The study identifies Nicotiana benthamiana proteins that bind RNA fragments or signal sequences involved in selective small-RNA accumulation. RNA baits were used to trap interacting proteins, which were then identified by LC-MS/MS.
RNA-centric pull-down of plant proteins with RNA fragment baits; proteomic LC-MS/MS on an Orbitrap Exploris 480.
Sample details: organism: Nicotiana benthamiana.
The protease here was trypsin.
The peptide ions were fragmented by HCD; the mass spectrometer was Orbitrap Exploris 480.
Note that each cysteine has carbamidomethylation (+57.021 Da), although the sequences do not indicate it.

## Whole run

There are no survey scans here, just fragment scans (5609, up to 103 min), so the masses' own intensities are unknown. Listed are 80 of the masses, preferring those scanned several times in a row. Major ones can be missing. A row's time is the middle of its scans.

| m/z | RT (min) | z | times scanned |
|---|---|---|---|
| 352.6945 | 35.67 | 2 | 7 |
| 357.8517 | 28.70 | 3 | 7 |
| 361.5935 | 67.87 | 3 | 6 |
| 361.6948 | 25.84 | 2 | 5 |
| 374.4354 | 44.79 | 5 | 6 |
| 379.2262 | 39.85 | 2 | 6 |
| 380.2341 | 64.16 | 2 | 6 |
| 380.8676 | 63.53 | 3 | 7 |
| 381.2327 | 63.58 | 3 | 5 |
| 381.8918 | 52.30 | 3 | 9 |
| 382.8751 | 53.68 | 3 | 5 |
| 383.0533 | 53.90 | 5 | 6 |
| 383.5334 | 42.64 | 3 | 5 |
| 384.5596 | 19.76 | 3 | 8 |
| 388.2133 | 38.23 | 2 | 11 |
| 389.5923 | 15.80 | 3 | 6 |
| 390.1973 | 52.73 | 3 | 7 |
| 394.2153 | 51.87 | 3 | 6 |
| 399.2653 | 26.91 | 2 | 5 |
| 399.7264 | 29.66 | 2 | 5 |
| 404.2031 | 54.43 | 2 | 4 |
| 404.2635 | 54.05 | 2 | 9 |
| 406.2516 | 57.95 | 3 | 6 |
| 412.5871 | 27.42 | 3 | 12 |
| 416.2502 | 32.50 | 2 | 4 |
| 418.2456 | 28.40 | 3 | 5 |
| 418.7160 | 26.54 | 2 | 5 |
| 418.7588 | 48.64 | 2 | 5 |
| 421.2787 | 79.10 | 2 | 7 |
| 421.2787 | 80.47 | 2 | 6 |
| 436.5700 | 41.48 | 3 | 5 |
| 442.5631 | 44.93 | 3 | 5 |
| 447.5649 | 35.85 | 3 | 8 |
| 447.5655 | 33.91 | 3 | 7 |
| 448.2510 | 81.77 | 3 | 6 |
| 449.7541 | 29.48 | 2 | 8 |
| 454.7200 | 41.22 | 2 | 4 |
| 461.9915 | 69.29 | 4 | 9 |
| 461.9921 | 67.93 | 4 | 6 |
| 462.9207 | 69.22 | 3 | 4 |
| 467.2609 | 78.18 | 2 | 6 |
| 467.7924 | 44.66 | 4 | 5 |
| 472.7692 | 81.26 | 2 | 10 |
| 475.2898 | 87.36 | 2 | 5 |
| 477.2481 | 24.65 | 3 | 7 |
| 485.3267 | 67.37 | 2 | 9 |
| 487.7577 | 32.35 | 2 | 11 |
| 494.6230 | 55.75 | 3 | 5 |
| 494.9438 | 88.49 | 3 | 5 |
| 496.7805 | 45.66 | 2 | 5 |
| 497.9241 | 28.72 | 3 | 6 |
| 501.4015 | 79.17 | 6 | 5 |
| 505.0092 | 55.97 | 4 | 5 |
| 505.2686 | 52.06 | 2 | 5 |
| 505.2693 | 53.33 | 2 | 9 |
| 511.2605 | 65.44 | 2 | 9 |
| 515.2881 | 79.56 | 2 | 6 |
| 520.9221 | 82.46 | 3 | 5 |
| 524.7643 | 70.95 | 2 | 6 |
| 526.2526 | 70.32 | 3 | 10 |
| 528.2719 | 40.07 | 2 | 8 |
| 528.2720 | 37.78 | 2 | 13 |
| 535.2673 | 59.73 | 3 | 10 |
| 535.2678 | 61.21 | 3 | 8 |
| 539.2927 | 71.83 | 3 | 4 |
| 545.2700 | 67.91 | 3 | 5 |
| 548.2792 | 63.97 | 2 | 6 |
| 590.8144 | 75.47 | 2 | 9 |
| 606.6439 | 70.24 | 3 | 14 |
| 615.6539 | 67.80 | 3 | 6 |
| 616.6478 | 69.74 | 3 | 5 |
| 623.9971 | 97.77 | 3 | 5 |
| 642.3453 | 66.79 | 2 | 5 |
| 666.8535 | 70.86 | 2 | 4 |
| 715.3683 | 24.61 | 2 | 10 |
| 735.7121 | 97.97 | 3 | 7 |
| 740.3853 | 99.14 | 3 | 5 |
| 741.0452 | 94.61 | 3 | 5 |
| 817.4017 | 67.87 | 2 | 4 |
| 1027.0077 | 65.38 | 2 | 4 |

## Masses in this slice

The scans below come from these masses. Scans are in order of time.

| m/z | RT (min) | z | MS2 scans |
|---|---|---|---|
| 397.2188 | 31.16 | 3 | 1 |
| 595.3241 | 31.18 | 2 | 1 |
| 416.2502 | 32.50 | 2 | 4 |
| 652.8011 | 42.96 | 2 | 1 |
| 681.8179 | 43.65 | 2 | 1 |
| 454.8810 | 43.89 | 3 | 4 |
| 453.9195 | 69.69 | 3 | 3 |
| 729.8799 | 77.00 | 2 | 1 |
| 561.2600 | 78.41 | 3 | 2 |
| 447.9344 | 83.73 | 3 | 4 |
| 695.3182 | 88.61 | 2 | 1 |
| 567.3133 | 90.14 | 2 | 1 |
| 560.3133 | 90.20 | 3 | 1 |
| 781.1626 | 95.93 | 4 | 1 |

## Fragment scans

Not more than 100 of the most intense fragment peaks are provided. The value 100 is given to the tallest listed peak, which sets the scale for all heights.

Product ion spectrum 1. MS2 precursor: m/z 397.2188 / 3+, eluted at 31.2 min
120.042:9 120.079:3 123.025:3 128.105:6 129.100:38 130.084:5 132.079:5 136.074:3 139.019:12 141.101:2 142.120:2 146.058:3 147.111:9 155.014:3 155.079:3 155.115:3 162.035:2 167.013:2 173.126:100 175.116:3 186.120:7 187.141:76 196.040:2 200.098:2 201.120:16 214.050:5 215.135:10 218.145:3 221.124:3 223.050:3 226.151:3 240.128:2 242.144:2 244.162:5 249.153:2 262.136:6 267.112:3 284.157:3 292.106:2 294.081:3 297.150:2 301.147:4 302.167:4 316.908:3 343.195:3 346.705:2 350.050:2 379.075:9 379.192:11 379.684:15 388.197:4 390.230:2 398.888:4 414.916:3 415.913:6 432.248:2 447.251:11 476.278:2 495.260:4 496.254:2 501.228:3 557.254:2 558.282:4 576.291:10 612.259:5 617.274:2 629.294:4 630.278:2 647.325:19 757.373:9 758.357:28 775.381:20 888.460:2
Fragment annotation:
129.100  y1-H2O
130.084  y1-NH3
147.111  y1
173.126  a2
186.120  internal GK
187.141  internal TI-CO
200.098  internal QA
201.120  b2
215.135  internal TI
262.136  y2
284.157  b3-H2O
301.147  internal GKD
302.167  b3
343.195  internal TIQ
379.192  y7-H2O 2+
379.684  y7-NH3 2+
388.197  y7 2+
390.230  y3
447.251  y4
495.260  y9 2+
558.282  y5-H2O
576.291  y5
647.325  y6
757.373  y7-H2O
758.357  y7-NH3
775.381  y7
888.460  y8
Top hit: TVTIQAEGKDK
ID confidence: very strong, 99%
Runners-up: none found

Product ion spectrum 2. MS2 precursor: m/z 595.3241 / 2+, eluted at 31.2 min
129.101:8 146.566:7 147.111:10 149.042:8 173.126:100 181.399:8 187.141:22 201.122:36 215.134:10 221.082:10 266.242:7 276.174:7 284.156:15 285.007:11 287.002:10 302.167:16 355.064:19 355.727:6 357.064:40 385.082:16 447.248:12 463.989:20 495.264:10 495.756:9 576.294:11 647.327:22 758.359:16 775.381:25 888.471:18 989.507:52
The same neutral mass as scan 1, in a different charge state and at about the same time. The peaks in common include that scan's b3, y1, y4, y5, y6, y7, y8 and y9 2+.
Fragment annotation:
129.101  y1-H2O
147.111  y1
173.126  a2
187.141  internal TI-CO
201.122  b2
215.134  internal TI
284.156  b3-H2O
302.167  b3
447.248  y4
495.264  y9 2+
576.294  y5
647.327  y6
758.359  y7-NH3
775.381  y7
888.471  y8
989.507  y9
Top hit: TVTIQAEGKDK
ID confidence: very strong, 99%
Runners-up: none found

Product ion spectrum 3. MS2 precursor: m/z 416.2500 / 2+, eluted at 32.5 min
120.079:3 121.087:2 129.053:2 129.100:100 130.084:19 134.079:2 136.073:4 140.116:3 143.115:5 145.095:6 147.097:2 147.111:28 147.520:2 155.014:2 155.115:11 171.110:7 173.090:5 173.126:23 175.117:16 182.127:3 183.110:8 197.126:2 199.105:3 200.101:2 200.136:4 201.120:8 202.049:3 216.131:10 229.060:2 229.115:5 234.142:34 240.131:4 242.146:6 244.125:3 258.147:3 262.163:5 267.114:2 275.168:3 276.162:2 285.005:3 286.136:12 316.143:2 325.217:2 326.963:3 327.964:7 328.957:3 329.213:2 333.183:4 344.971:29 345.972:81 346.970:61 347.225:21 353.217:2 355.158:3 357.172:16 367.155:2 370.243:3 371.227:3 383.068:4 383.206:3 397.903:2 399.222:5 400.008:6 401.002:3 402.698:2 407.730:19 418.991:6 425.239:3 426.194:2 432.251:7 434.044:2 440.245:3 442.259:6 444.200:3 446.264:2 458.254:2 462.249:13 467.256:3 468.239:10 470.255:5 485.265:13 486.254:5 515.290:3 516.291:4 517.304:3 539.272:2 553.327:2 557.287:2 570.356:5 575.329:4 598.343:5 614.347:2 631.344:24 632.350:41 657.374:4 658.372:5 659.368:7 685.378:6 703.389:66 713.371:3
Fragment annotation:
129.100  y1-H2O
130.084  y1-NH3
147.111  y1
182.127  b2-H2O
183.110  b2-NH3
200.136  b2
216.131  y2-H2O
234.142  y2
240.131  b3-NH3
242.146  internal AGI
286.136  internal GID
316.143  internal DLS
329.213  y3-H2O
347.225  y3
353.217  b4-NH3
357.172  internal AGID
370.243  b4
399.222  internal GIDL
407.730  precursor-NH3 2+
462.249  y4
467.256  b5-H2O
468.239  b5-NH3
485.265  b5
570.356  a6
575.329  y5
598.343  b6
614.347  y6-H2O
632.350  y6
685.378  b7
703.389  y7
Top hit: KAGIDLSK
ID confidence: very strong, 99%
Runners-up: none found

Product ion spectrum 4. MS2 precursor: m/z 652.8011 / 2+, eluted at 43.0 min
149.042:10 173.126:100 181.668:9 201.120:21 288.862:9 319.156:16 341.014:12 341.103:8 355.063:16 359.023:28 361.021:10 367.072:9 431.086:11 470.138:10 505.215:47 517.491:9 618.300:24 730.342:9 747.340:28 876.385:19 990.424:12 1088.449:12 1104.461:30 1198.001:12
Fragment annotation:
173.126  a2
201.120  b2
319.156  y3
505.215  y5
618.300  y6
747.340  y7
876.385  y8
990.424  y9
1104.461  y10
Top hit: SINNEELGEGDK
ID confidence: very strong, 99%
Runners-up: none found

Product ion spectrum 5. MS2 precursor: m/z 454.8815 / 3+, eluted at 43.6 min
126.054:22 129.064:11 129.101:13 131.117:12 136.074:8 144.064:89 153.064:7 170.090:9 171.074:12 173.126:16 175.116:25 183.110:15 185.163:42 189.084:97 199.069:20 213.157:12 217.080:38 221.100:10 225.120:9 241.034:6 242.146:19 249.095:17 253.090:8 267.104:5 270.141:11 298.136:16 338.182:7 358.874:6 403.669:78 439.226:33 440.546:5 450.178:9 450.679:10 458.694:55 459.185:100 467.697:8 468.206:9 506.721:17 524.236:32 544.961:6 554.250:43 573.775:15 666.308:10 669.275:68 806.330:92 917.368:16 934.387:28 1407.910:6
Fragment annotation:
136.074  imm Y
175.116  y1
185.163  internal VI-CO
189.084  a2
199.069  b2-H2O
213.157  internal VI
217.080  b2
242.146  internal IQ
253.090  internal HD
298.136  b3-H2O
403.669  y6 2+
439.226  y3
458.694  y7-H2O 2+
459.185  y7-NH3 2+
467.697  y7 2+
524.236  y8 2+
554.250  y4
573.775  y9 2+
669.275  y5
806.330  y6
917.368  y7-NH3
934.387  y7
Top hit: DTVIQHDDTYR
ID confidence: very strong, 99%
Runners-up: none found

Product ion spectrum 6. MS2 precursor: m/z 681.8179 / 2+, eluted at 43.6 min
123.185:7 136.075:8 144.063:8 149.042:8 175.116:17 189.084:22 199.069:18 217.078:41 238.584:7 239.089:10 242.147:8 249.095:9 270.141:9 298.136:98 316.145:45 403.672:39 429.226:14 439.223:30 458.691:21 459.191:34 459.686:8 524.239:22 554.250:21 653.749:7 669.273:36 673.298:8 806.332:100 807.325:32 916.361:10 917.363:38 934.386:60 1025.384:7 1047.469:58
The same neutral mass as scan 5, in a different charge state and at about the same time. Recurring here: scan 5's y1, y3, y4, y5, y6, y6 2+, y7 and y8 2+.
Fragment annotation:
136.075  imm Y
175.116  y1
189.084  a2
199.069  b2-H2O
217.078  b2
242.147  internal IQ
298.136  b3-H2O
316.145  b3
403.672  y6 2+
429.226  b4
439.223  y3
458.691  y7-H2O 2+
524.239  y8 2+
554.250  y4
669.273  y5
673.298  precursor-NH3 2+
806.332  y6
917.363  y7-NH3
934.386  y7
1047.469  y8
Top hit: DTVIQHDDTYR
ID confidence: very strong, 99%
Runners-up: none found

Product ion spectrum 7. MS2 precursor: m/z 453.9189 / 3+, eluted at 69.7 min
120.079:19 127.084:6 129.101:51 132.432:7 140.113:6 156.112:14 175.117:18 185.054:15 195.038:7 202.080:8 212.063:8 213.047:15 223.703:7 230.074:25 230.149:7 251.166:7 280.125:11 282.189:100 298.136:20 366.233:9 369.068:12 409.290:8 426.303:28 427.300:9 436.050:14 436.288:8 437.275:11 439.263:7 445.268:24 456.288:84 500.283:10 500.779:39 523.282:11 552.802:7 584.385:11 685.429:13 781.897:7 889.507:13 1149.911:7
Fragment annotation: none made
Top hit: none found

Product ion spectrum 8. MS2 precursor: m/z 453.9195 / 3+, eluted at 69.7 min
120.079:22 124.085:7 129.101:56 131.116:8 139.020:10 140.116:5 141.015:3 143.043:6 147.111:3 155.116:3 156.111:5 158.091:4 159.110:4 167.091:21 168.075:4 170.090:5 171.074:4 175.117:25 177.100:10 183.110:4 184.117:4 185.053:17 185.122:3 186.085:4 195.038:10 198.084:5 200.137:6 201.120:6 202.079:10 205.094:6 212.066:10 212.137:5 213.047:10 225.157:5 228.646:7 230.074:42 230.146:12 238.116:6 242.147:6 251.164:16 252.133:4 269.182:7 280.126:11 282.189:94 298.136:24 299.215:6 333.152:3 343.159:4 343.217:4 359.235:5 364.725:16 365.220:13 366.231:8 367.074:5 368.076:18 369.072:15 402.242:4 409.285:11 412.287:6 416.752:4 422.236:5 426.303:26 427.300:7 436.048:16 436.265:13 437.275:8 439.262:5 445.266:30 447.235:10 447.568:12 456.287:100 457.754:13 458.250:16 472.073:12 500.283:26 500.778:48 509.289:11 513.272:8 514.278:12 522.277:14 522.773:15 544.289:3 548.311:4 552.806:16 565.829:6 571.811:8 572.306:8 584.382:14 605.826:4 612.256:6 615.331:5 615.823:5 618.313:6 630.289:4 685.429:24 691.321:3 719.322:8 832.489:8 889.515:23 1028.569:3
Fragment annotation:
120.079  imm F
158.091  y1-NH3
175.117  y1
202.079  a2
212.066  b2-H2O
213.047  b2-NH3
228.646  y4 2+
230.074  b2
333.152  internal QGF
343.159  b3
343.217  y6 2+
359.235  y3
416.752  y7 2+
439.262  y4-NH3
445.266  y8 2+
456.287  y4
500.283  y9-H2O 2+
500.778  y9-NH3 2+
509.289  y9 2+
565.829  y10 2+
584.382  y5
685.429  y6
832.489  y7
889.515  y8
Top hit: DNIQGFTKPAIR
ID confidence: moderate, 75%
Runners-up: none found

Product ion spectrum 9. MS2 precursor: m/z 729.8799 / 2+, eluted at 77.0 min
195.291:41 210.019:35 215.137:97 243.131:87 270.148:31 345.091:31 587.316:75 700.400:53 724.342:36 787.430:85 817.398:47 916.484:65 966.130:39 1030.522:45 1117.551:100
Fragment annotation:
215.137  a2
243.131  b2
587.316  y6
700.400  y7
787.430  y8
916.484  y9
1030.522  y10
1117.551  y11
Top hit: ELVSNESLGANIGR
ID confidence: very strong, 99%
Runners-up: none found

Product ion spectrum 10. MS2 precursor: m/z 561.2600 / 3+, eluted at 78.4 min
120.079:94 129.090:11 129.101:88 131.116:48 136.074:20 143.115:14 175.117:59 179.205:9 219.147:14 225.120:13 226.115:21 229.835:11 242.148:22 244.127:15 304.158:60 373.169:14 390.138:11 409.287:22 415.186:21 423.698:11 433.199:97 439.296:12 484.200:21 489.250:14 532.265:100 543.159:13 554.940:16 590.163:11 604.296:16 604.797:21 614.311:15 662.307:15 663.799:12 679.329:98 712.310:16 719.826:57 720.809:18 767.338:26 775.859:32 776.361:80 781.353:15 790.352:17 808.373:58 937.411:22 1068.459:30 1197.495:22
Fragment annotation:
120.079  imm F
175.117  y1
225.120  b2-NH3
242.148  b2
244.127  internal DK
304.158  y2
373.169  internal DKE
415.186  y3-H2O
433.199  y3
532.265  y4
614.311  b5
662.307  y5-NH3
679.329  y5
720.809  y11 2+
808.373  y6
937.411  y7
1068.459  y8
1197.495  y9
Top hit: LQDKEMEEFVEER
ID confidence: strong, 90%
Runners-up: none found

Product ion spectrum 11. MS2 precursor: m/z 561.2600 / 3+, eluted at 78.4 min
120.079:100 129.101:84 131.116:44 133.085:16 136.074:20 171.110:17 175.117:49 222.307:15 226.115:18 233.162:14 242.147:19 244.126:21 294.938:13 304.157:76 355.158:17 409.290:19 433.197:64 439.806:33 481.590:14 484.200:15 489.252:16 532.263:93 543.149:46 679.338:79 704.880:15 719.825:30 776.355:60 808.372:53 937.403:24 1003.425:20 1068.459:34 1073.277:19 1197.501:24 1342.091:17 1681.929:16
The same precursor as scan 10 and at about the same time. Recurring here: that scan's y2, y3, y4, y5, y6, y7, y8 and y9.
Fragment annotation:
120.079  imm F
175.117  y1
242.147  b2
244.126  internal DK
304.157  y2
433.197  y3
532.263  y4
679.338  y5
808.372  y6
937.403  y7
1003.425  b8
1068.459  y8
1197.501  y9
Top hit: LQDKEMEEFVEER
ID confidence: strong, 90%
Runners-up: none found

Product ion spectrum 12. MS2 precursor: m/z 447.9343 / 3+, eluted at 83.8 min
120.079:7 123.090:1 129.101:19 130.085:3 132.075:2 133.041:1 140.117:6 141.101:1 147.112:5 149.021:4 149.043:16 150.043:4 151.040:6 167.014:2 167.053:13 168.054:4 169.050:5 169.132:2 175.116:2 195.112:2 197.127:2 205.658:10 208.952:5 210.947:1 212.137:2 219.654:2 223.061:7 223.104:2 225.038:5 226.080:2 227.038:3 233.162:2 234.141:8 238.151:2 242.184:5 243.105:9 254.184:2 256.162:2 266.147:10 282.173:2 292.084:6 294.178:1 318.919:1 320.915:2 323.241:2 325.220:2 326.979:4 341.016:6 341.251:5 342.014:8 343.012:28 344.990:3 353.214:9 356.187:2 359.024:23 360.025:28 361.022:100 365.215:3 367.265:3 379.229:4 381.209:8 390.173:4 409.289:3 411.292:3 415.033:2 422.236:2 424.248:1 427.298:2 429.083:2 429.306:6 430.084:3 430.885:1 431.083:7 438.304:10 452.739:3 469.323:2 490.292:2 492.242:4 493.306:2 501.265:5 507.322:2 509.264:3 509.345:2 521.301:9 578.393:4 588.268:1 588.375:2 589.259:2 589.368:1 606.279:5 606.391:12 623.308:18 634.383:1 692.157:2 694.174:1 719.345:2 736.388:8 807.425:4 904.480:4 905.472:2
Fragment annotation:
120.079  imm F
129.101  y1-H2O
130.085  y1-NH3
147.112  y1
219.654  b4 2+
234.141  y2
242.184  b2
266.147  internal PPA
294.178  internal VPP
323.241  b3-H2O
325.220  internal KVP
341.251  b3
356.187  internal LNQ
365.215  internal VPPA
379.229  internal PPAL
381.209  y3
390.173  internal NQF
438.304  b4
452.739  y8 2+
492.242  y4-NH3
501.265  y9 2+
509.264  y4
578.393  a6
588.375  b6-H2O
589.368  b6-NH3
606.279  y5-NH3
606.391  b6
623.308  y5
736.388  y6
807.425  y7
904.480  y8
Top hit: LKVPPALNQFSK
ID confidence: very strong, 99%
Runners-up: none found

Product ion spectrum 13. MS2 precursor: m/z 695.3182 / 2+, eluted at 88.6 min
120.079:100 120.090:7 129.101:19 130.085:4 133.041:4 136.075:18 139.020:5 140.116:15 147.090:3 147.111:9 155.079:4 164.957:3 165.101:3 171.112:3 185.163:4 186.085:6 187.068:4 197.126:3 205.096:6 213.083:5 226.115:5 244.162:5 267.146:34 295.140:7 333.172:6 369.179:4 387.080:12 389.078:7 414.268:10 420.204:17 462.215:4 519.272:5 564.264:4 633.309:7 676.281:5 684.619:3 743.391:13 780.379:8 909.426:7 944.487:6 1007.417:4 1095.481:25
Fragment annotation:
120.079  imm F
129.101  y1-H2O
130.085  y1-NH3
147.111  y1
187.068  internal GE
205.096  internal FG
267.146  a2
295.140  b2
333.172  y3
420.204  y4
519.272  y5
633.309  y6
780.379  y7
909.426  y8
1095.481  y10
Top hit: FFGEEFNVSADK
ID confidence: very strong, 99%
Runners-up: none found

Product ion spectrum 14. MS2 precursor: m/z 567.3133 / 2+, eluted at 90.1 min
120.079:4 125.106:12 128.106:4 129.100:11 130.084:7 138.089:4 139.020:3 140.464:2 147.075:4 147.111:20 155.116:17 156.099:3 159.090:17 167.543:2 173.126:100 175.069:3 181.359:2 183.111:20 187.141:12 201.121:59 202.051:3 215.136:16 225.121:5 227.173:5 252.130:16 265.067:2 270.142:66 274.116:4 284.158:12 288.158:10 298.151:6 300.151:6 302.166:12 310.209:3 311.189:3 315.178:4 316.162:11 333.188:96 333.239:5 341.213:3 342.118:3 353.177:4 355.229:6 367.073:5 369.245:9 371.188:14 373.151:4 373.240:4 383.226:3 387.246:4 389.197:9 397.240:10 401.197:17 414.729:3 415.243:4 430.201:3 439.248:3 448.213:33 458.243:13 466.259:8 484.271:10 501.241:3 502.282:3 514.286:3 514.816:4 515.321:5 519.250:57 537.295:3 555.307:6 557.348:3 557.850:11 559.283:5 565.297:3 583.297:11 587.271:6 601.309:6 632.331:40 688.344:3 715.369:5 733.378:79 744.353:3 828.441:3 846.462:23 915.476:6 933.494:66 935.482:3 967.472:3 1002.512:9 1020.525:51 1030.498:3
Fragment annotation:
129.100  y1-H2O
130.084  y1-NH3
147.075  internal SS-CO
147.111  y1
159.090  imm W
173.126  a2
175.069  internal SS
183.111  b2-H2O
187.141  internal LT-CO
201.121  b2
215.136  internal LT
270.142  b3-H2O
284.158  internal SLT-H2O
300.151  internal IAD
302.166  internal SLT
315.178  y2-H2O
316.162  y2-NH3
333.188  y2
383.226  b4-H2O
389.197  internal SSLT
401.197  internal TIAD
414.729  y7-H2O 2+
430.201  y3-H2O
448.213  y3
458.243  y8-H2O 2+
484.271  b5-H2O
501.241  y4-H2O
502.282  b5
519.250  y4
632.331  y5
715.369  y6-H2O
733.378  y6
846.462  y7
915.476  y8-H2O
933.494  y8
1002.512  y9-H2O
1020.525  y9
Top hit: LSSLTIADWK
ID confidence: very strong, 99%
Runners-up: none found

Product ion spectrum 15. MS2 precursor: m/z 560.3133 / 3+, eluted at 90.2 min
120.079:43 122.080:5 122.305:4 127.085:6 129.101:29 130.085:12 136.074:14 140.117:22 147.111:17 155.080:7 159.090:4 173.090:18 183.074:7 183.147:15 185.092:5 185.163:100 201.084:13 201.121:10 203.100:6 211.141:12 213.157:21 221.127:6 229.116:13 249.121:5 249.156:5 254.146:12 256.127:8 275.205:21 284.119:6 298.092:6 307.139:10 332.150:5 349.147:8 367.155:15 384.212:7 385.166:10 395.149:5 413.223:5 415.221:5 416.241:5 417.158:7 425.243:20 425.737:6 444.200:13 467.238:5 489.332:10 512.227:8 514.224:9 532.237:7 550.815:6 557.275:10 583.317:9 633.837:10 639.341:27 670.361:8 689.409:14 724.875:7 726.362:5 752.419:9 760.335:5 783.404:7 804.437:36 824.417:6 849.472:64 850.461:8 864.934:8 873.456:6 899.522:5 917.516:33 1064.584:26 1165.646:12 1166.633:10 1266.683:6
Fragment annotation:
120.079  imm F
129.101  y1-H2O
130.085  y1-NH3
147.111  y1
185.163  a2
213.157  b2
275.205  y2
417.158  internal DEAT
489.332  y4
583.317  y10 2+
633.837  y11 2+
689.409  y6
724.875  y13-H2O 2+
783.404  y14 2+
804.437  y7
899.522  y8-H2O
917.516  y8
1064.584  y9
1165.646  y10
1266.683  y11
Top hit: LVEATTFLDEATIKK
ID confidence: very strong, 99%
Runners-up: none found

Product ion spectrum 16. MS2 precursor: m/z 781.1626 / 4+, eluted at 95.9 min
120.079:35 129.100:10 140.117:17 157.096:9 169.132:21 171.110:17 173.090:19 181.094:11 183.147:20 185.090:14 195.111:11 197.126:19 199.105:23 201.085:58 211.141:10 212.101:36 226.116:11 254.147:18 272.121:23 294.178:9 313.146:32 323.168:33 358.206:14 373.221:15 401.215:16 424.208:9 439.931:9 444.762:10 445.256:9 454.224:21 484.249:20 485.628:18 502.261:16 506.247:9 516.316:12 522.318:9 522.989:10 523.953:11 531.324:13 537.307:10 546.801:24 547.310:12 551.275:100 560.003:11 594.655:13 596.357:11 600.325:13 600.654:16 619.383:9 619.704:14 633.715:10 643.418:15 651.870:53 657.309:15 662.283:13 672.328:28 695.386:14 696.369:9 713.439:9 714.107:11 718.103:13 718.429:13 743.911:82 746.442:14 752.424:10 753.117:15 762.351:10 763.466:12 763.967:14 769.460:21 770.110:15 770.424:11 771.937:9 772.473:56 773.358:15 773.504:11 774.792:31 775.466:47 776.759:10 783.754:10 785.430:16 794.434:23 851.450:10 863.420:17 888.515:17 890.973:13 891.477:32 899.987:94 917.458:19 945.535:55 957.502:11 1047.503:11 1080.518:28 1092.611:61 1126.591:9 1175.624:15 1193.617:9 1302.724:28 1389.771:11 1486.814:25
Fragment annotation:
120.079  imm F
129.100  y1-H2O
173.090  a2
201.085  b2
254.147  internal PVG
272.121  b3
313.146  internal PNT
323.168  internal PPQ
358.206  internal PIF
401.215  internal PVGF
444.762  y9 2+
454.224  internal PQLD
502.261  internal PVGFT
546.801  y11 2+
551.275  internal PPQLD
600.325  y18 3+
600.654  y18 3+ isotope
643.418  y6
651.870  y13 2+
672.328  b7
695.386  y14 2+
743.911  y15 2+
783.754  y23 3+
785.430  y16-H2O 2+
794.434  y16 2+
851.450  y17 2+
888.515  y9
890.973  y18-H2O 2+
891.477  y18-NH3 2+
899.987  y18 2+
945.535  y10
957.502  y19 2+
1092.611  y11
1126.591  y22 2+
1302.724  y13
1389.771  y14
1486.814  y15
Top hit: AEAPVGFTPPQLDPNTPSPIFGGSTGGLLRK
ID confidence: very strong, 99%
Runners-up: none found

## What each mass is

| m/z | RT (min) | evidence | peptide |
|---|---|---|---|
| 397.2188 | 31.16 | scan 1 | TVTIQAEGKDK |
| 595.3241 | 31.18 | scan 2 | TVTIQAEGKDK |
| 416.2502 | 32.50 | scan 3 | KAGIDLSK |
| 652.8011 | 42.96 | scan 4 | SINNEELGEGDK |
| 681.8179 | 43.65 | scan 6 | DTVIQHDDTYR |
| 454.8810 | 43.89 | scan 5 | DTVIQHDDTYR |
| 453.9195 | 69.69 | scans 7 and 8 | DNIQGFTKPAIR (uncertain) |
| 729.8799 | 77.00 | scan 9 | ELVSNESLGANIGR |
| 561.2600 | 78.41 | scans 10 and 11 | LQDKEMEEFVEER |
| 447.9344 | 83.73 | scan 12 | LKVPPALNQFSK |
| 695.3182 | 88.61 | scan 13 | FFGEEFNVSADK |
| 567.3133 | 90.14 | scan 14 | LSSLTIADWK |
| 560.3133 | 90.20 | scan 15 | LVEATTFLDEATIKK |
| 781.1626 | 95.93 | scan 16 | AEAPVGFTPPQLDPNTPSPIFGGSTGGLLRK |